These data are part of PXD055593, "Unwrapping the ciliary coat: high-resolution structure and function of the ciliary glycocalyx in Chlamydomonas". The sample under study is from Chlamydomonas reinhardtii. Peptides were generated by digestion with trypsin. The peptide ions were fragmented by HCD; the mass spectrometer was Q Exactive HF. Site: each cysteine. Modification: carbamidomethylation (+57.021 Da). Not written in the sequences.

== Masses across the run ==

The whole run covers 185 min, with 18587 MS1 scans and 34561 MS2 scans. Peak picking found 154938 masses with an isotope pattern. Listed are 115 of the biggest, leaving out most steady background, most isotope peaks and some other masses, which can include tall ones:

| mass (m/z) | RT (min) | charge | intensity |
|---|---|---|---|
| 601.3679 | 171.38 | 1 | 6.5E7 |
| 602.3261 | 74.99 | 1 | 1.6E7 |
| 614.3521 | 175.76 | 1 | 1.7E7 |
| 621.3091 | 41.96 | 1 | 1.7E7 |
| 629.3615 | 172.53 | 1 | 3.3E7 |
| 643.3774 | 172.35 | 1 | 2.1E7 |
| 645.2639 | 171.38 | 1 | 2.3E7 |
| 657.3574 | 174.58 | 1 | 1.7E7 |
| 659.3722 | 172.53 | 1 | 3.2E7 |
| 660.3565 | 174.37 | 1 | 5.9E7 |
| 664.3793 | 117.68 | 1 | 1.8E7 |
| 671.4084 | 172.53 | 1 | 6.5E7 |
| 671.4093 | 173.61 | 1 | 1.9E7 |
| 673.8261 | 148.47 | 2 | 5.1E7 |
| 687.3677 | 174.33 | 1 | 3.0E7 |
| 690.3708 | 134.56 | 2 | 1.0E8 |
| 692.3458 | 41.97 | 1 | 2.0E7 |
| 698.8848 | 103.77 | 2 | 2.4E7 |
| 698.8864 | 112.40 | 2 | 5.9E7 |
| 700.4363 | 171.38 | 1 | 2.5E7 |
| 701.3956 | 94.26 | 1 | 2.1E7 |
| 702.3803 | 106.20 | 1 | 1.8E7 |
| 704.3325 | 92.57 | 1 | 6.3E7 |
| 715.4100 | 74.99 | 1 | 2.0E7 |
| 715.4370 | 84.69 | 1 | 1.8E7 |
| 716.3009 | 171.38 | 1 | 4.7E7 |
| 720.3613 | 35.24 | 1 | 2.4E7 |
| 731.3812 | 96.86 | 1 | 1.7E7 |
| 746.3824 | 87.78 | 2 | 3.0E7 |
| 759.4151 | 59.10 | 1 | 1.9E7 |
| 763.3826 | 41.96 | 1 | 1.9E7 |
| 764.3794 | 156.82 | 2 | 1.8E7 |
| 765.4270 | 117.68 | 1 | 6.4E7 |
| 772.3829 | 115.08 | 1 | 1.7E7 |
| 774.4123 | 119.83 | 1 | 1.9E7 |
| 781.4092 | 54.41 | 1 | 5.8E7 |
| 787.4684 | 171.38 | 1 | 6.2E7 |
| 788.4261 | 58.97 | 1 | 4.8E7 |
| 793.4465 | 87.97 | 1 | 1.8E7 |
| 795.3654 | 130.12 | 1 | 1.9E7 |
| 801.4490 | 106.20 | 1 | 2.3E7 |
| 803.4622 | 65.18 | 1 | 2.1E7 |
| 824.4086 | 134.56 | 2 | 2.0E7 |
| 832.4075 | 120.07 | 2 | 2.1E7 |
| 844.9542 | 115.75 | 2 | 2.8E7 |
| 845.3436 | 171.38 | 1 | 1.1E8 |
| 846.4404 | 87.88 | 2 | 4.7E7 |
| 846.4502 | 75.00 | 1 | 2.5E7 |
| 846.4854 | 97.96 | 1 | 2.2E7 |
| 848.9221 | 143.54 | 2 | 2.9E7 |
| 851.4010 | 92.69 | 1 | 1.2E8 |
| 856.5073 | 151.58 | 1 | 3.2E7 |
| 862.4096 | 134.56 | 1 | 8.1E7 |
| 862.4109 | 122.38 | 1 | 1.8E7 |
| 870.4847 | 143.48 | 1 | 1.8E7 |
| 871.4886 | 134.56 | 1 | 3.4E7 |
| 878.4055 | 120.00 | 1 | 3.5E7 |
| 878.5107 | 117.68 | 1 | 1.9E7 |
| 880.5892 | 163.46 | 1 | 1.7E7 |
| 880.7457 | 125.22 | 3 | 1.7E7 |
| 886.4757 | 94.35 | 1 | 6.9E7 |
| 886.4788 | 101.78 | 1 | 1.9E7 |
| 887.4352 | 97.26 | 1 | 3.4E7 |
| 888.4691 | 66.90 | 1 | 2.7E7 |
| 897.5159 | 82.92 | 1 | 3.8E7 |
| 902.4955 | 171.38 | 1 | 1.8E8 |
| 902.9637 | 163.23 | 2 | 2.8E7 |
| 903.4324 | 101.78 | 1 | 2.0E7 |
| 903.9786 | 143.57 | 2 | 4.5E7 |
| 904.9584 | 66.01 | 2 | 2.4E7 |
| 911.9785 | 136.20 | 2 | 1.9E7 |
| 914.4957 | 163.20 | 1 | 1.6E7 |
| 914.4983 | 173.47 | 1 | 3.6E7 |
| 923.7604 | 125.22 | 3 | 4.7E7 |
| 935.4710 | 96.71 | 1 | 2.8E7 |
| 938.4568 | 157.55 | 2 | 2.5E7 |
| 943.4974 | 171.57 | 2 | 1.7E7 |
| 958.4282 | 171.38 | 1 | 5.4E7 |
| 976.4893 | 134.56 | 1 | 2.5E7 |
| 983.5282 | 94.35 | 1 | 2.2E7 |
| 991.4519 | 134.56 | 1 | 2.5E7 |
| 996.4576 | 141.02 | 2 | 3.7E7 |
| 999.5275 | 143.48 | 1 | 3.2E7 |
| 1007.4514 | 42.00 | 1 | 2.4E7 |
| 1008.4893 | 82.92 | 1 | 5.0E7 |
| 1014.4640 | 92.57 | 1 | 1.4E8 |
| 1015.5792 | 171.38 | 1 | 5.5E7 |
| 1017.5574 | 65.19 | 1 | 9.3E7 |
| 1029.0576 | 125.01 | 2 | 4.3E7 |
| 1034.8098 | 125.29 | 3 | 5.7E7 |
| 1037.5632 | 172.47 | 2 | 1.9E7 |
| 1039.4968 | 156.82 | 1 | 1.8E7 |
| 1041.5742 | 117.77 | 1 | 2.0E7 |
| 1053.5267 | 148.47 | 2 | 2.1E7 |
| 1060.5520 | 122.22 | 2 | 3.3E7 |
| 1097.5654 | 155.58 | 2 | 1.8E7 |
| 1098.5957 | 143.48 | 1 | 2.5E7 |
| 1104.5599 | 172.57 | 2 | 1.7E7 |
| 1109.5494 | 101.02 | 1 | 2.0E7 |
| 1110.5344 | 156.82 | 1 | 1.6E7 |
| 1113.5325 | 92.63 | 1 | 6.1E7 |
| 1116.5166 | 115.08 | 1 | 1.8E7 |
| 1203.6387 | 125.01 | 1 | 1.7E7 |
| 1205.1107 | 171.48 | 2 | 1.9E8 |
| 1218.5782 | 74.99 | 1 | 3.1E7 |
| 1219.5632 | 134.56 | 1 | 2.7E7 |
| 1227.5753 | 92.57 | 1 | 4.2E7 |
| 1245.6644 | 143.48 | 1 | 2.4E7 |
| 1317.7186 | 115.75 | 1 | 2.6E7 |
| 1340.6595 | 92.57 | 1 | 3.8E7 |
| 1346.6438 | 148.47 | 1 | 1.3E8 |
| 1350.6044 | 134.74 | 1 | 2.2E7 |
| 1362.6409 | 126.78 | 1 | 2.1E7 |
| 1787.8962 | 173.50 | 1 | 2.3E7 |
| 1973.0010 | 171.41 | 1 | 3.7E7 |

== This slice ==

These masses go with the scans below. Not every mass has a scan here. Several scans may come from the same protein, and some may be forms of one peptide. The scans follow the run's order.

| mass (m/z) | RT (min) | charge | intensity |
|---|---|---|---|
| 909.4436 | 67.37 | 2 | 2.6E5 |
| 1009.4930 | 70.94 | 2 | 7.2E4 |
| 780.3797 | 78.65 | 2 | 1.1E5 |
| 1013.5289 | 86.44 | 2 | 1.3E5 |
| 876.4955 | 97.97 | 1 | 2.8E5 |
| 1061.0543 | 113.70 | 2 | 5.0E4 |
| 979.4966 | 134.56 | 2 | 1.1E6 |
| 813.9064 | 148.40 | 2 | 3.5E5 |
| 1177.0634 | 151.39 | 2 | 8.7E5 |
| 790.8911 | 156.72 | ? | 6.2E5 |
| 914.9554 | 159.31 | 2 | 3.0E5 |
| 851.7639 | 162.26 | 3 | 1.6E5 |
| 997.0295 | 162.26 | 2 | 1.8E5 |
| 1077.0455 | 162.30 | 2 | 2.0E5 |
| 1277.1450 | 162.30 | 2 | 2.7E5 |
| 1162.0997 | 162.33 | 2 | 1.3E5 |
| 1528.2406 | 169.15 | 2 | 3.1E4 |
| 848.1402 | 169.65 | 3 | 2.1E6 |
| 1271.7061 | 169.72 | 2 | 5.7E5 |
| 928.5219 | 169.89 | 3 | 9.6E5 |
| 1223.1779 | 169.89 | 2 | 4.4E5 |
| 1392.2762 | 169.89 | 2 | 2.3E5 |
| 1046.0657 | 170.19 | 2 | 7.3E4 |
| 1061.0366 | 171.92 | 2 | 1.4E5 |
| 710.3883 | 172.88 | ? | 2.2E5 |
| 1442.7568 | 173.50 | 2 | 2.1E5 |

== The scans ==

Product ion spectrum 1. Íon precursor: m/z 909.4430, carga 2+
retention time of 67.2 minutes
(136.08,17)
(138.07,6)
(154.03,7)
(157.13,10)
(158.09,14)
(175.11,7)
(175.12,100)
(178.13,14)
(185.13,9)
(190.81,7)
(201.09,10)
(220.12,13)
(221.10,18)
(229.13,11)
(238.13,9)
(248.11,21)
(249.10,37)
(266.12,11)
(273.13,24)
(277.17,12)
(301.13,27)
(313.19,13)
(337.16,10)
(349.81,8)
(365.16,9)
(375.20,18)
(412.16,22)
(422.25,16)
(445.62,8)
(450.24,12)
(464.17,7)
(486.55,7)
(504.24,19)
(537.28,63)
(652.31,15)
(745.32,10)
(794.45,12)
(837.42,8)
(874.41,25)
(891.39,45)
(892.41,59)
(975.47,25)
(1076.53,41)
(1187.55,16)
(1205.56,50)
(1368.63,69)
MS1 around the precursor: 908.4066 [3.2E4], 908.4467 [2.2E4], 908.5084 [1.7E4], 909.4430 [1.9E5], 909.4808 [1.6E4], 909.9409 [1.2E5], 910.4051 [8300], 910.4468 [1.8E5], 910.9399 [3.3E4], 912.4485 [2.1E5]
Fragment assignments: 175.12 = y1, 375.20 = y3, 504.24 = y4, 874.41 = y8, 975.47 = y9, 1076.53 = y10, 1205.56 = y11, 1368.63 = y12, 185.13 = b2, 313.19 = b3, 450.24 = b4, 158.09 = y1-NH3, 1187.55 = y11-H2O, 157.13 = a2, 422.25 = a4, 201.09 = int. EA, 238.13 = int. QH-CO, 266.12 = int. QH, 273.13 = int. HY-CO, 301.13 = int. HY, 337.16 = int. AQH, 136.08 = immonium Y
Interpretation: IAQHYETTGALEEAER
Estimated confidence: firm
Protein: Intraflagellar transport protein 172 (IFT172, Q5DM57)

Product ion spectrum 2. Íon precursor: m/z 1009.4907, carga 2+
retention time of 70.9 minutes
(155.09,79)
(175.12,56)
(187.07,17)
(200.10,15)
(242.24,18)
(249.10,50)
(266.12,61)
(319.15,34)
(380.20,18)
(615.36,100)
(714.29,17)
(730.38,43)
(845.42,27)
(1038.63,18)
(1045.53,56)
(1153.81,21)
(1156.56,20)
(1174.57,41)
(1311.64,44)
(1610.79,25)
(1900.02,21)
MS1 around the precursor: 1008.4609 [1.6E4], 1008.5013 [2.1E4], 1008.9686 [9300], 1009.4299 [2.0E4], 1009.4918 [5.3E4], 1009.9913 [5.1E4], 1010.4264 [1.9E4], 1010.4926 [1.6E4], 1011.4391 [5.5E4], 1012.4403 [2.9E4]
Fragment assignments: 175.12 = y1, 615.36 = y6, 730.38 = y7, 845.42 = y8, 1045.53 = y10, 1174.57 = y11, 1311.64 = y12, 1610.79 = y15, 266.12 = b2, 1156.56 = y11-H2O, 249.10 = b2-NH3, 319.15 = b3-H2O, 187.07 = int. GE, 200.10 = int. QA, 380.20 = int. ELH
Interpretation: HQAAGELHESIDDAQGAIR
Estimated confidence: firm
Protein: Intraflagellar transport protein 172 (IFT172, Q5DM57)

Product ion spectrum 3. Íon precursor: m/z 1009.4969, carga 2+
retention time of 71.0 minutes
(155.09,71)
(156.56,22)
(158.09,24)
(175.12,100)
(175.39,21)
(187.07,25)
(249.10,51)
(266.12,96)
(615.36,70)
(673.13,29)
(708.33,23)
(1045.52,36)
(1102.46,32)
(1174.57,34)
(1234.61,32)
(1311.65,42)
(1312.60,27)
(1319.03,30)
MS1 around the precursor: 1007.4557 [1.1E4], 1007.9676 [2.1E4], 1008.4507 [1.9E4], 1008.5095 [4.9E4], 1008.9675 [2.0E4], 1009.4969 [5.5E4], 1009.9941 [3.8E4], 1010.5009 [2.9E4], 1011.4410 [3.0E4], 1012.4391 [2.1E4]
The same precursor as scan 2 and at about the same time. The peaks in common include scan 2's b2, y1, y6, y10, y11 and y12.
Fragment assignments: 175.12 = y1, 615.36 = y6, 1045.52 = y10, 1174.57 = y11, 1311.65 = y12, 266.12 = b2, 158.09 = y1-NH3, 249.10 = b2-NH3, 187.07 = int. GE
Interpretation: HQAAGELHESIDDAQGAIR
Estimated confidence: good
Protein: Intraflagellar transport protein 172 (IFT172, Q5DM57)

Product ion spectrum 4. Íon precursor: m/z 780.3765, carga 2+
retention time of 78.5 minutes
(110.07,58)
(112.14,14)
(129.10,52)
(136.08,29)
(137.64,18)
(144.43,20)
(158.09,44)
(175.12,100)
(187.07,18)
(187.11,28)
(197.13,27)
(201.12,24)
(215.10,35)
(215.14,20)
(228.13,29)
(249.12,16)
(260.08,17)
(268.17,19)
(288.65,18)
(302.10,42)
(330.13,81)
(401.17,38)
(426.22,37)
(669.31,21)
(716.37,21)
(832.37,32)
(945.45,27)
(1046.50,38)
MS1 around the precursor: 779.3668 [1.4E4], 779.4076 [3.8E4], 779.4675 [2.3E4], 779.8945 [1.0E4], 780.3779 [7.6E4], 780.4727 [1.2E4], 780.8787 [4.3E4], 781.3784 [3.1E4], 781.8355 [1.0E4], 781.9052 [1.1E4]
Fragment assignments: 175.12 = y1, 426.22 = y3, 669.31 = y5, 832.37 = y6, 945.45 = y7, 1046.50 = y8, 215.10 = b2, 330.13 = b3, 401.17 = b4, 158.09 = y1-NH3, 187.11 = a2, 187.07 = int. DA, 197.13 = int. IT-H2O, 215.14 = int. IT, 302.10 = int. DDA, 110.07 = immonium H, 136.08 = immonium Y
Interpretation: VDDAITLYQDNHR
Estimated confidence: firm
Protein: Intraflagellar transport protein 172 (IFT172, Q5DM57)

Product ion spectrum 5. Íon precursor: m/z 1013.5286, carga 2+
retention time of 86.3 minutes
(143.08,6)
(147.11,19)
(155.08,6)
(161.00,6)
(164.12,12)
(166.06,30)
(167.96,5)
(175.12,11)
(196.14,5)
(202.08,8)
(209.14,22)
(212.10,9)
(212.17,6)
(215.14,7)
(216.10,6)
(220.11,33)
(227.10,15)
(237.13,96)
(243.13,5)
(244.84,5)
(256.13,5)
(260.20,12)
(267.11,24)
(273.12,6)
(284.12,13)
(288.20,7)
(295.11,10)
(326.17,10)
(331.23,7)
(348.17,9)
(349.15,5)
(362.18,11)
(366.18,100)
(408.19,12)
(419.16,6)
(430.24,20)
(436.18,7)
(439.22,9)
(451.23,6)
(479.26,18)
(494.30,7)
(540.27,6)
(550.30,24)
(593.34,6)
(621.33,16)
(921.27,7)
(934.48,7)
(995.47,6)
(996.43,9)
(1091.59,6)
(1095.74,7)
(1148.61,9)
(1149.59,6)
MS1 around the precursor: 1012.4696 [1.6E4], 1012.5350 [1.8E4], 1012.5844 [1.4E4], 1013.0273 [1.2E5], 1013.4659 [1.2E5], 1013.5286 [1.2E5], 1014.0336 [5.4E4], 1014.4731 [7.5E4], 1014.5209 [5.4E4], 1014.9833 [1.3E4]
Fragment assignments: 147.11 = y1, 260.20 = y2, 331.23 = y3, 494.30 = y4, 1091.59 = y10, 1148.61 = y11, 237.13 = b2, 366.18 = b3, 479.26 = b4, 550.30 = b5, 621.33 = b6, 934.48 = b9, 348.17 = b3-H2O, 209.14 = a2, 593.34 = a6, 143.08 = int. AA, 155.08 = int. GP, 202.08 = int. SN, 215.14 = int. EL-CO, 227.10 = int. PE, 243.13 = int. EL, 267.11 = int. HE, 273.12 = int. ASN, 284.12 = int. GPE, 326.17 = int. PEV, 349.15 = int. NYA, 436.18 = int. ASNY
Interpretation: VHELAAQQGPEVASNYALK selected as M+1
Estimated confidence: firm
Protein: Intraflagellar transport protein 172 (IFT172, Q5DM57)

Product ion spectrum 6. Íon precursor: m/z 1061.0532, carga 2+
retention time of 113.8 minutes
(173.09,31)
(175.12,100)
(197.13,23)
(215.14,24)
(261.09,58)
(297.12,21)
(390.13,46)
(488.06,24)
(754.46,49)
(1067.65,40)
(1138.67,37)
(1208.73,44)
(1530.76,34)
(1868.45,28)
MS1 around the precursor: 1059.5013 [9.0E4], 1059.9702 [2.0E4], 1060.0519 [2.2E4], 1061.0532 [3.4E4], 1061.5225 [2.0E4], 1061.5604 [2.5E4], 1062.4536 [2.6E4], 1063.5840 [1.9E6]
Fragment assignments: 175.12 = y1, 754.46 = y7, 1208.73 = y12, 261.09 = b2, 390.13 = b3, 197.13 = int. PV
Interpretation: MEELAAEHAAALQPVIAQAR selected as M+2
Estimated confidence: fair
Other candidates: MEELAAEHAAALQ(+0.98)PVIAQAR selected as M+1 [speculative]
Protein: Coiled-coil flagellar protein (MBO2, Q8S4W6)

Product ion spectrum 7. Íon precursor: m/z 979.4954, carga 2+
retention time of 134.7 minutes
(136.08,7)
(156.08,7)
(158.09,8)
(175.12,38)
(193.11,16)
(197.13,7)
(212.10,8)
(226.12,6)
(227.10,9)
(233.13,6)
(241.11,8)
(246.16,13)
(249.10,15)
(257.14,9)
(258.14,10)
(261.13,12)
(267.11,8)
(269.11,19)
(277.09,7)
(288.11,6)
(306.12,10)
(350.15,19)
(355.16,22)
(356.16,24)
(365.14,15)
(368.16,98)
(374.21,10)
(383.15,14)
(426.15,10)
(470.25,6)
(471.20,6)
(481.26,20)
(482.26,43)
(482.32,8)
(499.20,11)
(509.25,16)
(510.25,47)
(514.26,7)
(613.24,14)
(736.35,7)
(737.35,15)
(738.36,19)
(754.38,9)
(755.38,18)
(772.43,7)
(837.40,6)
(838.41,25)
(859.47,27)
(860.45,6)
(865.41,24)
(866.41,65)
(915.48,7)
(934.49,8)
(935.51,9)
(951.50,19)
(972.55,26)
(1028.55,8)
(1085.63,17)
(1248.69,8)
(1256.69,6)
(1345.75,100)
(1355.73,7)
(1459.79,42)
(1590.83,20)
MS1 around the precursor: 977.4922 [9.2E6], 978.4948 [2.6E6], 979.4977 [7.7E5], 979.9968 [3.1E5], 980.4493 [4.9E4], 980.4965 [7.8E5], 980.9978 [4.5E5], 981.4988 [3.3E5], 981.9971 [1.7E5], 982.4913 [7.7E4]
Fragment assignments: 175.12 = y1, 246.16 = y2, 772.43 = y7, 859.47 = y8, 972.55 = y9, 1085.63 = y10, 1248.69 = y11, 1345.75 = y12, 1459.79 = y13, 1590.83 = y14, 368.16 = b3, 499.20 = b4, 613.24 = b5, 158.09 = y1-NH3, 350.15 = b3-H2O, 471.20 = a4, 212.10 = int. NP, 233.13 = int. PY-CO, 241.11 = int. HM-CO, 249.10 = int. EH-H2O, 258.14 = int. SAV, 261.13 = int. PY, 267.11 = int. EH, 269.11 = int. HM, 374.21 = int. PYL, 383.15 = int. HMN, 136.08 = immonium Y
Interpretation: TEHMNPYLISAVVQEAR
Estimated confidence: firm
Protein: Intraflagellar transport protein 172 (IFT172, Q5DM57)

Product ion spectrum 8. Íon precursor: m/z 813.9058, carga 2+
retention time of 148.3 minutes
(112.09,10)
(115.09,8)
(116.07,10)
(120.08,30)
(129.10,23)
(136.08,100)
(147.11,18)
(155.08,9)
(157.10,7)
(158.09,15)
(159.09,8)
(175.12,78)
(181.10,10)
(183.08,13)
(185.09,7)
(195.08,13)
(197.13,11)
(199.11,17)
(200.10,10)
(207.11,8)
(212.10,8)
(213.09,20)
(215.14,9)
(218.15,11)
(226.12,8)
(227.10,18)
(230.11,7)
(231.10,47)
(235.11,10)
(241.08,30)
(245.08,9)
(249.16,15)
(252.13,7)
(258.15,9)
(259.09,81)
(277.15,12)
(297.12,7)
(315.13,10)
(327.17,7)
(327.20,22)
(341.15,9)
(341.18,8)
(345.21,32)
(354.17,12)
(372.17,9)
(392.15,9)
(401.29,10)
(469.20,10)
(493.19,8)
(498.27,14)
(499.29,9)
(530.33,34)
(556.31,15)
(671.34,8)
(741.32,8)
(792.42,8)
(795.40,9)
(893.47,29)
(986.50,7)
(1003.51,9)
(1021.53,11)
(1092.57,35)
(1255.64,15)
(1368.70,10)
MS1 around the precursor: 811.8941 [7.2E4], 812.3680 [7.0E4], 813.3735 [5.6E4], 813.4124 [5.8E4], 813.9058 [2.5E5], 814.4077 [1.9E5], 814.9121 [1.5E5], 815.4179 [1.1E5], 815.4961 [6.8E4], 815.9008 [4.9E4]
Fragment assignments: 175.12 = y1, 401.29 = y3, 530.33 = y4, 792.42 = y6, 893.47 = y7, 1021.53 = y8, 1092.57 = y9, 1255.64 = y10, 1368.70 = y11, 259.09 = b2, 372.17 = b3, 158.09 = y1-NH3, 1003.51 = y8-H2O, 241.08 = b2-H2O, 354.17 = b3-H2O, 231.10 = a2, 200.10 = int. AQ, 207.11 = int. YA-CO, 212.10 = int. QT-H2O, 230.11 = int. QT, 235.11 = int. YA, 245.08 = int. DE, 249.16 = int. LY-CO, 277.15 = int. LY, 392.15 = int. FDE, 493.19 = int. TFDE, 112.09 = immonium R-NH3, 120.08 = immonium F, 136.08 = immonium Y
Interpretation: EELYAQTFDELIR
Estimated confidence: firm
Protein: 28 kDa inner dynein arm light chain, axonemal (IDA4, Q39604)

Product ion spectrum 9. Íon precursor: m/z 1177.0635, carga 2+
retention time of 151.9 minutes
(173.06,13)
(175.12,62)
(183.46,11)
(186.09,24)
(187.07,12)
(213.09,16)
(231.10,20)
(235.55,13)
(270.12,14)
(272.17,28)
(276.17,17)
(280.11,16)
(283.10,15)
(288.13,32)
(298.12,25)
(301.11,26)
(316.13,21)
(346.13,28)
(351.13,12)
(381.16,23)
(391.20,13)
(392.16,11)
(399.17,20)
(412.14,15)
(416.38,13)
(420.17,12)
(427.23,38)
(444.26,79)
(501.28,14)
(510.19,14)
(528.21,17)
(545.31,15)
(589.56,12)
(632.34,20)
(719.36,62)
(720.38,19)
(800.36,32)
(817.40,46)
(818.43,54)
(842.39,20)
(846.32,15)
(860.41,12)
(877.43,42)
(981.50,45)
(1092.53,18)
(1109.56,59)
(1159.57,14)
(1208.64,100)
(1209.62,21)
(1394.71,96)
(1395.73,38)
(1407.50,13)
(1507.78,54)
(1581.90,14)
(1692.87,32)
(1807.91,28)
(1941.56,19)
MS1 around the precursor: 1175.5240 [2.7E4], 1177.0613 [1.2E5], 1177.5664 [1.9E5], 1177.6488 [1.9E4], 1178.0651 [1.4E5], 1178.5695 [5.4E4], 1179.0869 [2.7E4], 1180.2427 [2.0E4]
Fragment assignments: 175.12 = y1, 276.17 = y2, 444.26 = y4, 545.31 = y5, 632.34 = y6, 719.36 = y7, 818.43 = y8, 981.50 = y9, 1109.56 = y10, 1208.64 = y11, 1394.71 = y12, 1507.78 = y13, 1692.87 = y15, 1807.91 = y16, 316.13 = b2, 846.32 = b7, 427.23 = y4-NH3, 1092.53 = y10-NH3, 298.12 = b2-H2O, 399.17 = b3-H2O, 528.21 = b4-H2O, 288.13 = a2, 173.06 = int. DG, 186.09 = int. GQ, 213.09 = int. TE-H2O, 231.10 = int. TE, 301.11 = int. DGQ, 346.13 = int. TED, 391.20 = int. VQY
Interpretation: EWTEDGQLWVQYVSSTPATR
Estimated confidence: firm
Protein: 28 kDa inner dynein arm light chain, axonemal (IDA4, Q39604)

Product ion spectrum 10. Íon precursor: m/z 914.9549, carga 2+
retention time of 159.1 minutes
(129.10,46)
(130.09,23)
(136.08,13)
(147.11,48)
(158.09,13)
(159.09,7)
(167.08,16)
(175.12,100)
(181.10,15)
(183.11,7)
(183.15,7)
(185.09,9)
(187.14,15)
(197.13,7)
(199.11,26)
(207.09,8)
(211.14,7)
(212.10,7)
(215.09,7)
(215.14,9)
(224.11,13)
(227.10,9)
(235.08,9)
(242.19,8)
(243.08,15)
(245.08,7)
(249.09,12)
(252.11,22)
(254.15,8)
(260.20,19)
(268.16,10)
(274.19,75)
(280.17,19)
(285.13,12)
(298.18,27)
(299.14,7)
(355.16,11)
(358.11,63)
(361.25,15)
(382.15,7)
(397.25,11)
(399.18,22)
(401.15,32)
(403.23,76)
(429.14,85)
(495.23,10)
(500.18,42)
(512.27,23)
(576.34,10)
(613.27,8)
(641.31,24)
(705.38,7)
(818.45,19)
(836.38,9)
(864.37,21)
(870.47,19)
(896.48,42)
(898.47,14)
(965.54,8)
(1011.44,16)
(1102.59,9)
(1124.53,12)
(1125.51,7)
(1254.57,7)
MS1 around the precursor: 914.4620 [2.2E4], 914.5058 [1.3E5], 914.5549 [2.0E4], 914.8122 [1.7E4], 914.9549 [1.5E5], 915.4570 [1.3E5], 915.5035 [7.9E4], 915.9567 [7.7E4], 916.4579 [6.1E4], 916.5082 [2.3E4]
Fragment assignments: 147.11 = y1, 260.20 = y2, 361.25 = y3, 576.34 = y6, 705.38 = y7, 818.45 = y8, 965.54 = y9, 1102.59 = y10, 243.08 = b2, 358.11 = b3, 429.14 = b4, 500.18 = b5, 613.27 = b6, 864.37 = b8, 1011.44 = b9, 1124.53 = b10, 129.10 = y1-H2O, 130.09 = y1-NH3, 242.19 = y2-H2O, 215.09 = a2, 401.15 = a4, 399.18 = int. NHF
Interpretation: (-17.03)-QMDAAINHFIESGATLK
Estimated confidence: firm
Protein: Intraflagellar transport protein 172 (IFT172, Q5DM57)

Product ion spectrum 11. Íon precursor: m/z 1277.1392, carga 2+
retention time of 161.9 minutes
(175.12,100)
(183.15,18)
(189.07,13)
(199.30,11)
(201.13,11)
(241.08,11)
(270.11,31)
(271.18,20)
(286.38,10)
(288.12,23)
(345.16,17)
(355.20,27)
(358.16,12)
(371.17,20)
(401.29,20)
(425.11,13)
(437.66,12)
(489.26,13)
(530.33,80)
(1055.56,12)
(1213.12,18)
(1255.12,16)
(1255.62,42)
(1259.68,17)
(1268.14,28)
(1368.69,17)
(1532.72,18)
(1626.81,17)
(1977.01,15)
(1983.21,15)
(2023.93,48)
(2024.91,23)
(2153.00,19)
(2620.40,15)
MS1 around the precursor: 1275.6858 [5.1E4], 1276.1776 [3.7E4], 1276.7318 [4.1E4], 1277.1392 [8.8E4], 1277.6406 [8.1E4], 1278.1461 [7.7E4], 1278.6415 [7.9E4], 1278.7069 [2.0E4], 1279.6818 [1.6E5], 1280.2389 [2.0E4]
Against scan 8, this peptide measures about 926.47 Da heavier. Recurring here: scan 8's y1, y3, y4, y10 and y11.
Fragment assignments: 175.12 = y1, 401.29 = y3, 530.33 = y4, 1255.62 = y10, 1368.69 = y11, 1626.81 = y13, 288.12 = b3, 1532.72 = b13, 2023.93 = b17, 2153.00 = b18, 271.18 = y2-NH3, 270.11 = b3-H2O, 1268.14 = prec-H2O^2, 358.16 = int. DEL, 371.17 = int. ICP
Interpretation: ETGICPIREELYAQTFDELIR
Estimated confidence: good
Protein: 28 kDa inner dynein arm light chain, axonemal (IDA4, Q39604)

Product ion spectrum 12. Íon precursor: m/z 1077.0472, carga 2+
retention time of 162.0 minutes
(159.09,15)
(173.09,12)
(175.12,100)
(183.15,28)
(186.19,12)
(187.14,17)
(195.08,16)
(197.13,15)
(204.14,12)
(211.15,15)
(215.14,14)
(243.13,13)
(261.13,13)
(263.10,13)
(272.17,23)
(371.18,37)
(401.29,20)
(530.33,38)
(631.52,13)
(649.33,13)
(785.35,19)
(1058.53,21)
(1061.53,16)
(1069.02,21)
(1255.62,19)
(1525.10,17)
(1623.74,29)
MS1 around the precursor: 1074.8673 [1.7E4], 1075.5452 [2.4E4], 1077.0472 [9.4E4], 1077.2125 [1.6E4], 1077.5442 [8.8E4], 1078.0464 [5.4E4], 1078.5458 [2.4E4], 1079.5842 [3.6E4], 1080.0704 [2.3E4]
Relative to scan 11, this peptide measures about 400.18 Da lighter. The two peak together, so the shorter may have broken off the longer in the ion source. The peaks in common include that scan's y1, y3, y4 and y10. Moved by the same mass: that scan's b17 to 1623.74 (b13 here).
Fragment assignments: 175.12 = y1, 401.29 = y3, 530.33 = y4, 1255.62 = y10, 371.18 = b3, 785.35 = b6, 1061.53 = b8, 1623.74 = b13, 183.15 = int. PI-CO, 211.15 = int. PI, 215.14 = int. EL-CO, 243.13 = int. EL, 263.10 = int. FD
Interpretation: CPIREELYAQTFDELIR
Estimated confidence: good
Protein: 28 kDa inner dynein arm light chain, axonemal (IDA4, Q39604)

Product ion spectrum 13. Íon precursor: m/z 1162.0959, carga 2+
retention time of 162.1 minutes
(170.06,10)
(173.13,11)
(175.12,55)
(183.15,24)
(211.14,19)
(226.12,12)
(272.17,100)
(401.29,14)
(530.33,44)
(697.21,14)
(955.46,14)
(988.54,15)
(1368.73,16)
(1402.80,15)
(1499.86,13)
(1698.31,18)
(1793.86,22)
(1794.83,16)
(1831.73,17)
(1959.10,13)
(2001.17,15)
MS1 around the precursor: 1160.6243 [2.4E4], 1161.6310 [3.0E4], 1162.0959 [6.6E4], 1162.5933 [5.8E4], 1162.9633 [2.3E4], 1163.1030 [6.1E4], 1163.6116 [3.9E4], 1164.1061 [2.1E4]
Relative to scan 12, the neutral mass is about 170.10 Da heavier. Shared peaks include that scan's y1, y3 and y4. Moved by the same mass: that scan's b6 to 955.46 (b8 here), b13 to 1793.86 (b15 here).
Fragment assignments: 175.12 = y1, 401.29 = y3, 530.33 = y4, 1368.73 = y11, 955.46 = b8, 1793.86 = b15
Interpretation: GICPIREELYAQTFDELIR
Estimated confidence: tentative
Protein: 28 kDa inner dynein arm light chain, axonemal (IDA4, Q39604), if the peptide is right

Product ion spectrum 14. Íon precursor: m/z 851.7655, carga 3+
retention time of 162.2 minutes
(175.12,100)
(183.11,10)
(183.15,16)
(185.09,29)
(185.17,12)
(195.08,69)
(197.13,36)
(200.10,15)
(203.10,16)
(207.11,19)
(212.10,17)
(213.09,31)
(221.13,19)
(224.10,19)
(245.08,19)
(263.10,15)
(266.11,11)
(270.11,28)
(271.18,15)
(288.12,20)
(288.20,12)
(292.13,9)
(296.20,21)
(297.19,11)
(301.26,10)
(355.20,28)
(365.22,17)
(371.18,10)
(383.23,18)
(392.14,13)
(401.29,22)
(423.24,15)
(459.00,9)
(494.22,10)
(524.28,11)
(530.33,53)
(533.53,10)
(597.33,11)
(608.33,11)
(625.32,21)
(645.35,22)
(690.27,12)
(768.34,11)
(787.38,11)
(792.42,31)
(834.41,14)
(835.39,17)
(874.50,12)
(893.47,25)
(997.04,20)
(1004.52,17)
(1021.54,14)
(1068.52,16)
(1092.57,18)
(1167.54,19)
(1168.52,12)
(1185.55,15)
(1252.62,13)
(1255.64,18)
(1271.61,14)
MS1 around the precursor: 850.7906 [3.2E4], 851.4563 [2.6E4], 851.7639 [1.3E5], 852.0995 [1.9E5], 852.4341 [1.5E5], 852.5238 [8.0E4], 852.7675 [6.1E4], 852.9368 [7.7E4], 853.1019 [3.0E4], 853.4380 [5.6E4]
The same neutral mass as scan 11, at another charge and at about the same time. Shared peaks include that scan's b3, y1, y3, y4 and y10.
Fragment assignments: 175.12 = y1, 288.20 = y2, 401.29 = y3, 530.33 = y4, 645.35 = y5, 792.42 = y6, 893.47 = y7, 1021.54 = y8, 1092.57 = y9, 1255.64 = y10, 997.04 = y16^2, 288.12 = b3, 1185.55 = b10, 271.18 = y2-NH3, 1004.52 = y8-NH3, 1068.52 = y17-NH3^2, 213.09 = b2-H2O, 270.11 = b3-H2O, 1167.54 = b10-H2O, 1168.52 = b10-NH3, 203.10 = a2, 200.10 = int. AQ, 245.08 = int. DE, 263.10 = int. FD, 371.18 = int. ICP, 392.14 = int. FDE
Interpretation: ETGICPIREELYAQTFDELIR
Estimated confidence: firm
Protein: 28 kDa inner dynein arm light chain, axonemal (IDA4, Q39604)

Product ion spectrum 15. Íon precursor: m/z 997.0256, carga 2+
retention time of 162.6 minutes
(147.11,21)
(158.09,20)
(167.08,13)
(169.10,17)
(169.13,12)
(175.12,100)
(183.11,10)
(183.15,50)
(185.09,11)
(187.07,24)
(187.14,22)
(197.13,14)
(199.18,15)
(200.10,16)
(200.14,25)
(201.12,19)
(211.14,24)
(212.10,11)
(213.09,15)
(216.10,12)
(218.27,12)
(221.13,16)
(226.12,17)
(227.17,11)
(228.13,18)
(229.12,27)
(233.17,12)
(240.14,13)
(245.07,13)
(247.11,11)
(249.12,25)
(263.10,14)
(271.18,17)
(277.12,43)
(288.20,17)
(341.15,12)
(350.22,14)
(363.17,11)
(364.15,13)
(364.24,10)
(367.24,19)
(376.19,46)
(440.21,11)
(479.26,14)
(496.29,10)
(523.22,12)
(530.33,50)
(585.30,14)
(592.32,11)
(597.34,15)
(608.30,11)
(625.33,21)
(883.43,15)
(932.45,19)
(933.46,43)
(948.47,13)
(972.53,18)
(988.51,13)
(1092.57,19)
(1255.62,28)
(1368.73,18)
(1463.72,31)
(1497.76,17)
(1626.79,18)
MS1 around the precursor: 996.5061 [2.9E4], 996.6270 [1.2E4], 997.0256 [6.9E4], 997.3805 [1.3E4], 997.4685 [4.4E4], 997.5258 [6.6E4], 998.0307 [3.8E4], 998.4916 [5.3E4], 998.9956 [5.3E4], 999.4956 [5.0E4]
Against scan 12, this peptide measures about 160.04 Da lighter. Shared peaks include scan 12's y1, y4 and y10. Moved by the same mass: that scan's b13 to 1463.72 (b12 here).
Fragment assignments: 175.12 = y1, 288.20 = y2, 530.33 = y4, 1092.57 = y9, 1255.62 = y10, 1368.73 = y11, 1497.76 = y12, 1626.79 = y13, 211.14 = b2, 367.24 = b3, 496.29 = b4, 625.33 = b5, 972.53 = b8, 1463.72 = b12, 158.09 = y1-NH3, 271.18 = y2-NH3, 883.43 = y14-NH3^2, 350.22 = b3-NH3, 479.26 = b4-NH3, 608.30 = b5-NH3, 592.32 = b10-H2O^2, 183.15 = a2, 597.34 = a5, 988.51 = prec-NH3^2, 199.18 = int. LI-CO, 200.10 = int. AQ, 221.13 = int. TF-CO, 227.17 = int. LI, 245.07 = int. DE, 249.12 = int. TF, 263.10 = int. FD, 363.17 = int. YAQ, 364.15 = int. TFD
Interpretation: PIREELYAQTFDELIR
Estimated confidence: firm
Protein: 28 kDa inner dynein arm light chain, axonemal (IDA4, Q39604)

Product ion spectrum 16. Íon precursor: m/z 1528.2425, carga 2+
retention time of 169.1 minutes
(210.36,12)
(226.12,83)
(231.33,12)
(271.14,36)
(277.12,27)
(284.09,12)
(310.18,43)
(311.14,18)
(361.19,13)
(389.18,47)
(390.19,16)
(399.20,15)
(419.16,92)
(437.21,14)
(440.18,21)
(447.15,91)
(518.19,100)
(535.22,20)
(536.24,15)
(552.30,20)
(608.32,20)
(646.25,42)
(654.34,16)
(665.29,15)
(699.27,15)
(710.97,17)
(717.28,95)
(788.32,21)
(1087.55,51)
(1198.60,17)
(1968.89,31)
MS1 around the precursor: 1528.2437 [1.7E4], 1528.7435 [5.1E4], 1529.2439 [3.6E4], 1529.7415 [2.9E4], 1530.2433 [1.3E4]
Fragment assignments: 310.18 = y2, 552.30 = y4, 1087.55 = y8, 284.09 = b3, 447.15 = b4, 518.19 = b5, 646.25 = b6, 717.28 = b7, 788.32 = b8, 1968.89 = b19, 1198.60 = y9-NH3, 699.27 = b7-H2O, 419.16 = a4, 226.12 = int. QP, 271.14 = int. AQA, 277.12 = int. FE, 311.14 = int. YF, 389.18 = int. PQY, 399.20 = int. QAAQ, 440.18 = int. YFE
Interpretation: (-17.03)-QGDYAQAAQVFAQHGITAQPQYFELYK
Estimated confidence: good
Protein: Intraflagellar transport protein 172 (IFT172, Q5DM57)

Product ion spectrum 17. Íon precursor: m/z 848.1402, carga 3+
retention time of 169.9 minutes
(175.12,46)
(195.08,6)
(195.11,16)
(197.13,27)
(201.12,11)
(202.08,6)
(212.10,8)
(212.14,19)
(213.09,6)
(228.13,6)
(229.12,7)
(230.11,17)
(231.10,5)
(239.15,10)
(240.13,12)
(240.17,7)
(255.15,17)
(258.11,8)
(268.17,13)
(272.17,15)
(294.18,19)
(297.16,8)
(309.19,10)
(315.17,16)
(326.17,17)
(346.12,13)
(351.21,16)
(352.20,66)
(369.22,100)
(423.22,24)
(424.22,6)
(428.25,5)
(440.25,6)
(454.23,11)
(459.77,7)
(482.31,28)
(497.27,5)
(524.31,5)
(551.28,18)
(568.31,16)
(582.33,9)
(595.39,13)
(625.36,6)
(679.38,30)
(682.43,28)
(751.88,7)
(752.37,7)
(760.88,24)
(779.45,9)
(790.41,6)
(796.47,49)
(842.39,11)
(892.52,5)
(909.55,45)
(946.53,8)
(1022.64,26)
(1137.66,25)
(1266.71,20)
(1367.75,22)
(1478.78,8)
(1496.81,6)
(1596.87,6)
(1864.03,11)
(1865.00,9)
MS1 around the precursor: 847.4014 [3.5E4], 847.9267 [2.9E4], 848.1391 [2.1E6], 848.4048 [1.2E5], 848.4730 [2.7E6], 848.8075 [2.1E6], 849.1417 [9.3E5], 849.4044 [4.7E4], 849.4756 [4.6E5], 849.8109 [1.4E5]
Fragment assignments: 175.12 = y1, 272.17 = y2, 369.22 = y3, 482.31 = y4, 595.39 = y5, 682.43 = y6, 796.47 = y7, 909.55 = y8, 1022.64 = y9, 1137.66 = y10, 1266.71 = y11, 1367.75 = y12, 1596.87 = y14, 1864.03 = y17, 195.11 = b2, 294.18 = b3, 423.22 = b4, 551.28 = b5, 679.38 = b6, 946.53 = b9, 760.88 = b14^2, 255.15 = y2-NH3, 352.20 = y3-NH3, 779.45 = y7-NH3, 892.52 = y8-NH3, 1478.78 = y13-NH3, 751.88 = b14-H2O^2, 752.37 = b14-NH3^2, 197.13 = int. PV, 201.12 = int. SI, 202.08 = int. NS, 212.10 = int. TQ-H2O, 213.09 = int. TE-H2O, 228.13 = int. LN, 229.12 = int. VE, 230.11 = int. TQ, 231.10 = int. TE, 258.11 = int. EQ, 268.17 = int. PGL, 297.16 = int. LNS-H2O, 315.17 = int. LNS, 326.17 = int. PVE, 346.12 = int. TED, 428.25 = int. ILNS, 454.23 = int. PVEQ, 497.27 = int. PGLTQ, 582.33 = int. PVEQK
Interpretation: PPVEQKPGLTQTEDILNSILPPR
Estimated confidence: firm
Protein: 28 kDa inner dynein arm light chain, axonemal (IDA4, Q39604)

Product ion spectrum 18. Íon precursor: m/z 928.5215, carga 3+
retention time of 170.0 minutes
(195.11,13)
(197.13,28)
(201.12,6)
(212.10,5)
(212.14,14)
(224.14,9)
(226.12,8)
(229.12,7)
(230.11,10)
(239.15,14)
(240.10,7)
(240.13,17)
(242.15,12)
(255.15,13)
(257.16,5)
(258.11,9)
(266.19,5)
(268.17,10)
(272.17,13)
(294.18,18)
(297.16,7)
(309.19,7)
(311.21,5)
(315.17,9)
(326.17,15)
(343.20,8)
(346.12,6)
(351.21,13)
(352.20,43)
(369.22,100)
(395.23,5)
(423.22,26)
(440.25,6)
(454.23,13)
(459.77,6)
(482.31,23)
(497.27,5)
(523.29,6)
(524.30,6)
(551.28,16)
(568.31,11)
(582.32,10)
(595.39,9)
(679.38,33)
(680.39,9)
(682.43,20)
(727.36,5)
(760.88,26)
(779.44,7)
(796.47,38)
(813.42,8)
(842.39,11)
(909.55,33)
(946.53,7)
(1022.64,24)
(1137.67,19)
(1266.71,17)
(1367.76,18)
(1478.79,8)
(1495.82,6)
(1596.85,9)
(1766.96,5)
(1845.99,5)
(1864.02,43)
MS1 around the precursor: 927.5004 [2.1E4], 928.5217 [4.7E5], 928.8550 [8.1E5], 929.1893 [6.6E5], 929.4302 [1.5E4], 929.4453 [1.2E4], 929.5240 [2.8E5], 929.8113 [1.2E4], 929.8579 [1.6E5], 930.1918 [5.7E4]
Against scan 17, this peptide measures about 241.14 Da heavier. The peaks in common include scan 17's y7, y8, y9, y10, y11, y12, y14 and y17.
Fragment assignments: 272.17 = y2, 369.22 = y3, 482.31 = y4, 595.39 = y5, 682.43 = y6, 796.47 = y7, 909.55 = y8, 1022.64 = y9, 1137.67 = y10, 1266.71 = y11, 1367.76 = y12, 1495.82 = y13, 1596.85 = y14, 1766.96 = y16, 1864.02 = y17, 242.15 = b3, 255.15 = y2-NH3, 352.20 = y3-NH3, 779.44 = y7-NH3, 1478.79 = y13-NH3, 1845.99 = y17-H2O, 224.14 = b3-H2O, 195.11 = int. PP, 197.13 = int. PV, 201.12 = int. SI, 212.10 = int. TQ-H2O, 229.12 = int. VE, 230.11 = int. TQ, 240.10 = int. EQ-H2O, 257.16 = int. QK, 258.11 = int. EQ, 268.17 = int. PGL, 294.18 = int. PPV, 297.16 = int. LNS-H2O, 315.17 = int. LNS, 326.17 = int. PVE, 343.20 = int. LTQ, 346.12 = int. TED, 423.22 = int. PPVE, 454.23 = int. PVEQ, 497.27 = int. PGLTQ, 551.28 = int. PPVEQ, 582.32 = int. PVEQK, 679.38 = int. PPVEQK
Interpretation: GALPPVEQKPGLTQTEDILNSILPPR
Estimated confidence: firm
Protein: 28 kDa inner dynein arm light chain, axonemal (IDA4, Q39604)

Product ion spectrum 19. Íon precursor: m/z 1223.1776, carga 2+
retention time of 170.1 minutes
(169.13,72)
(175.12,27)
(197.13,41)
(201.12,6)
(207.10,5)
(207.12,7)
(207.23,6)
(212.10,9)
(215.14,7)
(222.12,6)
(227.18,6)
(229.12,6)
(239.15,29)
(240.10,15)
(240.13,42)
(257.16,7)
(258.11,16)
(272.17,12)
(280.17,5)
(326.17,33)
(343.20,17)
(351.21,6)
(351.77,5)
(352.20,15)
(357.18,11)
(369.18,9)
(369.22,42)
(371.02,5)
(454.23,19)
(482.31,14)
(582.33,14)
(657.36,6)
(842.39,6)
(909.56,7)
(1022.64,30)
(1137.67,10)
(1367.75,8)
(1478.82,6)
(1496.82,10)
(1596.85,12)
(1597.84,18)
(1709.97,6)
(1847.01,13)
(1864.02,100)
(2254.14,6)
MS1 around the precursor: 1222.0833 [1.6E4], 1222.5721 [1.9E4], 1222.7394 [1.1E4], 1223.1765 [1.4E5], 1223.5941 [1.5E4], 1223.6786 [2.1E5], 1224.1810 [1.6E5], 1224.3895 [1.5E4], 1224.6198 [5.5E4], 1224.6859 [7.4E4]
Compared with scan 17, the neutral mass is about 97.06 Da lighter. Shared peaks include that scan's y3, y4, y8, y9, y10, y12, y14 and y17. Shifted by that mass: that scan's b3 to 197.13 (b2 here), b4 to 326.17 (b3 here), b5 to 454.23 (b4 here), b6 to 582.33 (b5 here).
Fragment assignments: 175.12 = y1, 272.17 = y2, 369.22 = y3, 482.31 = y4, 909.56 = y8, 1022.64 = y9, 1137.67 = y10, 1367.75 = y12, 1596.85 = y14, 1864.02 = y17, 197.13 = b2, 326.17 = b3, 454.23 = b4, 582.33 = b5, 352.20 = y3-NH3, 169.13 = a2, 201.12 = int. SI, 215.14 = int. LT, 227.18 = int. IL, 229.12 = int. VE, 240.10 = int. EQ-H2O, 257.16 = int. QK, 258.11 = int. EQ, 343.20 = int. LTQ, 357.18 = int. VEQ
Interpretation: PVEQKPGLTQTEDILNSILPPR
Estimated confidence: firm
Protein: 28 kDa inner dynein arm light chain, axonemal (IDA4, Q39604)

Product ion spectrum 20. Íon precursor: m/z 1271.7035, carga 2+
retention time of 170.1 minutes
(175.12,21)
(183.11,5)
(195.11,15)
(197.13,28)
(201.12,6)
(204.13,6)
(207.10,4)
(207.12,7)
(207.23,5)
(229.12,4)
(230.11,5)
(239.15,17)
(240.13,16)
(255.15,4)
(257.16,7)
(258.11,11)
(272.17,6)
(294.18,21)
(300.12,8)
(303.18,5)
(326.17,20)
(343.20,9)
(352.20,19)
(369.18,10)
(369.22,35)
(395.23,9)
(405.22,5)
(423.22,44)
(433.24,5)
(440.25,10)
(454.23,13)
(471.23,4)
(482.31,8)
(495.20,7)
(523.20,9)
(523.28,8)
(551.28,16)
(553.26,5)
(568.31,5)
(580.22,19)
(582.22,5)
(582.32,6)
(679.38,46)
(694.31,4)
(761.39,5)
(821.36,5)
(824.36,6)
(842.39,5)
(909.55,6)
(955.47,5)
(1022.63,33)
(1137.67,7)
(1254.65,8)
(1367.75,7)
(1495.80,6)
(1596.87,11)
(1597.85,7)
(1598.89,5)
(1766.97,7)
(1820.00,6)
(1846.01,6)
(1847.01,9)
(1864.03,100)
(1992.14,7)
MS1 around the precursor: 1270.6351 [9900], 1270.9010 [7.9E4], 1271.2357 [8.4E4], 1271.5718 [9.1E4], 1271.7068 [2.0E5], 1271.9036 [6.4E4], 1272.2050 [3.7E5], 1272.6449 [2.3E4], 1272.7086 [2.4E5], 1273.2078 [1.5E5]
Same neutral mass as scan 17, in a different charge state and at about the same time. Recurring here: scan 17's y3, y4, y8, y9, y10, y12, y14 and y17.
Fragment assignments: 175.12 = y1, 272.17 = y2, 369.22 = y3, 482.31 = y4, 909.55 = y8, 1022.63 = y9, 1137.67 = y10, 1367.75 = y12, 1495.80 = y13, 1596.87 = y14, 1766.97 = y16, 1864.03 = y17, 1992.14 = y18, 195.11 = b2, 294.18 = b3, 423.22 = b4, 551.28 = b5, 679.38 = b6, 255.15 = y2-NH3, 352.20 = y3-NH3, 1846.01 = y17-H2O, 1847.01 = y17-NH3, 405.22 = b4-H2O, 395.23 = a4, 183.11 = int. SI-H2O, 197.13 = int. PV, 201.12 = int. SI, 229.12 = int. VE, 230.11 = int. TQ, 257.16 = int. QK, 258.11 = int. EQ, 326.17 = int. PVE, 343.20 = int. LTQ, 454.23 = int. PVEQ, 582.32 = int. PVEQK
Interpretation: PPVEQKPGLTQTEDILNSILPPR
Estimated confidence: firm
Protein: 28 kDa inner dynein arm light chain, axonemal (IDA4, Q39604)

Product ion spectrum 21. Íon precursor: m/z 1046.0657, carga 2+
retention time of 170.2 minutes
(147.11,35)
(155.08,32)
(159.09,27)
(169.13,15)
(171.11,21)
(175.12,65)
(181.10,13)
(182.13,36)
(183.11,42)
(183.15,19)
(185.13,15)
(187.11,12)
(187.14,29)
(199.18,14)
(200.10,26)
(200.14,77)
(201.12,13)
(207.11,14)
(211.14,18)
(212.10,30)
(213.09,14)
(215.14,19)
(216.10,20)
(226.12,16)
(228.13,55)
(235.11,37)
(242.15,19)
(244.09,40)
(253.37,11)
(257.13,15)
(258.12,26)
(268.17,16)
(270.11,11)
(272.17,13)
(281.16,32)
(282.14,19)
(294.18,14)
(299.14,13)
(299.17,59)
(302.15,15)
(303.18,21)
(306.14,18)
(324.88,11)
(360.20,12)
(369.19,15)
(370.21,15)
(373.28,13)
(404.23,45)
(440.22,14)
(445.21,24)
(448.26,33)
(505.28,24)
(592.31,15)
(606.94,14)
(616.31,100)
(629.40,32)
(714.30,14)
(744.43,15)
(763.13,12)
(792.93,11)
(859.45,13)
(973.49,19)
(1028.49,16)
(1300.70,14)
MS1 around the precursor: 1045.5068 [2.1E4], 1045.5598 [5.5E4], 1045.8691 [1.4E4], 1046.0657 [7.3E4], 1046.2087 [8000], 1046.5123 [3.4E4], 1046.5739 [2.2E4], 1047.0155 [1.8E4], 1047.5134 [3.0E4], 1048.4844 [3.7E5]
Fragment assignments: 147.11 = y1, 373.28 = y3, 629.40 = y6, 744.43 = y7, 859.45 = y8, 973.49 = y10, 1300.70 = y13, 228.13 = b2, 299.17 = b3, 281.16 = b3-H2O, 282.14 = b3-NH3, 445.21 = b4-NH3, 200.14 = a2, 244.09 = int. DGA, 257.13 = int. GAQ, 306.14 = int. AYA, 370.21 = int. GAQL, 159.09 = immonium W
Interpretation: QVAYAWALTLGGDDGAQLLK selected as M+1
Estimated confidence: fair
Protein: Intraflagellar transport protein 172 (IFT172, Q5DM57), if the peptide is right

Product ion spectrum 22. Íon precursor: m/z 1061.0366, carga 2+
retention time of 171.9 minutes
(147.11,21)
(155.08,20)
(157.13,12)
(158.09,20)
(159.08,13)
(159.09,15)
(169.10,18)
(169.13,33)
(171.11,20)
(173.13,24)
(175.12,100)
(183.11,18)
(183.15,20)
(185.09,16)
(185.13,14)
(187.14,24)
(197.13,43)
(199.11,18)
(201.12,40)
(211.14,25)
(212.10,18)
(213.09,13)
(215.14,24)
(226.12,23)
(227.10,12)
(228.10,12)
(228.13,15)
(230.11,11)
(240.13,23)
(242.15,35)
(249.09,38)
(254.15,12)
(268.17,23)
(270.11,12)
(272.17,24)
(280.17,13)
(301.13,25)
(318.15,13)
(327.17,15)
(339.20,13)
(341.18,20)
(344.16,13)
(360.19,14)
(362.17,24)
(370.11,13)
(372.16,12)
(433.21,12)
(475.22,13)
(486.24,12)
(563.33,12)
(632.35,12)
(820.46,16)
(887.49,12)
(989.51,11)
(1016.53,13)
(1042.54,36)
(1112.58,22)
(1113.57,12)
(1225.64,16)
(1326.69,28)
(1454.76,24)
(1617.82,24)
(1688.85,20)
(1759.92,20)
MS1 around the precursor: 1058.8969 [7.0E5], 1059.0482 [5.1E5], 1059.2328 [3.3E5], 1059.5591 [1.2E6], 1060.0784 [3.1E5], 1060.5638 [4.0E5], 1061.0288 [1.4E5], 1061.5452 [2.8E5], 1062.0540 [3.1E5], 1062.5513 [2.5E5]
Fragment assignments: 175.12 = y1, 563.33 = y5, 820.46 = y8, 1112.58 = y10, 1225.64 = y11, 1326.69 = y12, 1454.76 = y13, 1617.82 = y14, 1688.85 = y15, 1759.92 = y16, 249.09 = b2, 362.17 = b3, 433.21 = b4, 158.09 = y1-NH3, 185.09 = b2-CH4SO, 344.16 = b3-H2O, 486.24 = b5-H2O, 242.15 = int. AVA
Interpretation: M(+15.99)TIAAYQTLYESAVAFGIR
Estimated confidence: firm
Protein: 28 kDa inner dynein arm light chain, axonemal (IDA4, Q39604)

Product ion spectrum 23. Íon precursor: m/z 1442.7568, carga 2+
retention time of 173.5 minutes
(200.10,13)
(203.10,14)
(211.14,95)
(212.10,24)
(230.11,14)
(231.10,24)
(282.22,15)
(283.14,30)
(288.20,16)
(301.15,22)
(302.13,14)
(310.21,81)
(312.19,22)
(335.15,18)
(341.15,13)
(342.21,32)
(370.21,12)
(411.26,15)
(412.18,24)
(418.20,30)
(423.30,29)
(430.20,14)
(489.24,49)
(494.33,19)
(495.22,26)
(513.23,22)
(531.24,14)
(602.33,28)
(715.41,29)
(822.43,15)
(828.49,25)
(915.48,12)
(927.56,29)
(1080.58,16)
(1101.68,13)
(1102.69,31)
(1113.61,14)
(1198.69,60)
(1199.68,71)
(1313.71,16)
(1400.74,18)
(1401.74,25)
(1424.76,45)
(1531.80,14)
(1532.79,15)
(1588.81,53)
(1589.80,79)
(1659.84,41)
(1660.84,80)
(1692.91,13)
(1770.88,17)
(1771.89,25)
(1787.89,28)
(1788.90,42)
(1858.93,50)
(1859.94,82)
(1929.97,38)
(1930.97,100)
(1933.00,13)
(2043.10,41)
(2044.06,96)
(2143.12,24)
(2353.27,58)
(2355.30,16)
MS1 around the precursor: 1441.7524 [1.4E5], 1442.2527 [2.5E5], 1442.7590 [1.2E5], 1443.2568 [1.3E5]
Fragment assignments: 418.20 = y4, 489.24 = y5, 602.33 = y6, 715.41 = y7, 828.49 = y8, 927.56 = y9, 1198.69 = y12, 1313.71 = y13, 1400.74 = y14, 1531.80 = y15, 1588.81 = y16, 1659.84 = y17, 1788.90 = y18, 1859.94 = y19, 1930.97 = y20, 2044.06 = y21, 2143.12 = y22, 2353.27 = y24, 231.10 = b2, 302.13 = b3, 430.20 = b5, 531.24 = b6, 1770.88 = y18-H2O, 341.15 = b4-H2O, 412.18 = b5-H2O, 513.23 = b6-H2O, 822.43 = b9-H2O, 203.10 = a2, 200.10 = int. AGA, 211.14 = int. PL, 212.10 = int. GAT-H2O, 230.11 = int. GAT, 301.15 = int. AGAT, 310.21 = int. PLV, 312.19 = int. TPL, 411.26 = int. TPLV, 423.30 = int. PLVL, 494.33 = int. PLVLA, 1199.68 = y12 M+1, 1401.74 = y14 M+1, 1532.79 = y15 M+1, 1589.80 = y16 M+1, 1660.84 = y17 M+1, 1771.89 = y18-H2O M+1
Interpretation: TEAGATPLVLAAQ(+0.98)AGMSDAAEVLLLAGADR selected as M+1
Estimated confidence: tentative
Other candidates: TEAGATPLVLAAQAGMSDAAEVLLLAGADR selected as M+2 [speculative]
Protein: Uncharacterized protein (CHLRE_17g746697v5, A0A2K3CS38)

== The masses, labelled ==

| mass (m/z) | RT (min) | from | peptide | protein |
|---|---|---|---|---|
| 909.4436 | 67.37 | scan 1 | IAQHYETTGALEEAER | IFT172 |
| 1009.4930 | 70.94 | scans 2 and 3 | HQAAGELHESIDDAQGAIR | IFT172 |
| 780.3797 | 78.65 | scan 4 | VDDAITLYQDNHR | IFT172 |
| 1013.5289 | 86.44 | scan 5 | VHELAAQQGPEVASNYALK selected as M+1 | IFT172 |
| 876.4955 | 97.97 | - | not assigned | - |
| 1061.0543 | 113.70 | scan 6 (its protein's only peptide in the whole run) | MEELAAEHAAALQPVIAQAR selected as M+2 (uncertain) | MBO2 (rests on one peptide) |
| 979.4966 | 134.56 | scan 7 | TEHMNPYLISAVVQEAR | IFT172 |
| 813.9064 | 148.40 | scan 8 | EELYAQTFDELIR | IDA4 |
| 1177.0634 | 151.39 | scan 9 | EWTEDGQLWVQYVSSTPATR | IDA4 |
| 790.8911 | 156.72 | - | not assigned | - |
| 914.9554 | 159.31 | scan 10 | (-17.03)-QMDAAINHFIESGATLK | IFT172 |
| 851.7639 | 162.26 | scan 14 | ETGICPIREELYAQTFDELIR | IDA4 |
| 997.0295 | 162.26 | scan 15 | PIREELYAQTFDELIR | IDA4 |
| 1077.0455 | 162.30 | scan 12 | CPIREELYAQTFDELIR | IDA4 |
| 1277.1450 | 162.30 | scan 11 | ETGICPIREELYAQTFDELIR | IDA4 |
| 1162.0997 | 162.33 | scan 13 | GICPIREELYAQTFDELIR (uncertain) | IDA4, if the peptide is right |
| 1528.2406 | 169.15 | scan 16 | (-17.03)-QGDYAQAAQVFAQHGITAQPQYFELYK | IFT172 |
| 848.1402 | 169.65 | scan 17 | PPVEQKPGLTQTEDILNSILPPR | IDA4 |
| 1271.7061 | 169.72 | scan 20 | PPVEQKPGLTQTEDILNSILPPR | IDA4 |
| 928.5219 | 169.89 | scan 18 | GALPPVEQKPGLTQTEDILNSILPPR | IDA4 |
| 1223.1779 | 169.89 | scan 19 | PVEQKPGLTQTEDILNSILPPR | IDA4 |
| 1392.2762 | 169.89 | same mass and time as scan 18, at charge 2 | GALPPVEQKPGLTQTEDILNSILPPR | IDA4 |
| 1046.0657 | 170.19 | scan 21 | QVAYAWALTLGGDDGAQLLK selected as M+1 (uncertain) | IFT172, if the peptide is right |
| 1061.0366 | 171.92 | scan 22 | M(+15.99)TIAAYQTLYESAVAFGIR | IDA4 |
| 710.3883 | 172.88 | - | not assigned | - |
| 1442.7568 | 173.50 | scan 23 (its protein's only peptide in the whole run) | TEAGATPLVLAAQ(+0.98)AGMSDAAEVLLLAGADR selected as M+1 (uncertain) | Uncharacterized protein (A0A2K3CS38) (rests on one peptide) |

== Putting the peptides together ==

- Scans 1, 2, 3, 4, 5, 7, 10 and 16: 7 peptides of Intraflagellar transport protein 172 (IFT172, Q5DM57). These scans cover residues 436-452, 712-724, 873-889, 922-937, 1358-1376, 1442-1460 and 1468-1494 of its 1755 residues. Scan 21 may belong here too.
- Scans 8, 9, 11, 12, 14, 15, 17, 18, 19, 20 and 22: 9 peptides of 28 kDa inner dynein arm light chain, axonemal (IDA4, Q39604). These scans cover residues 35-80, 101-121 and 143-161 of its 253 residues. Scan 13 may belong here too.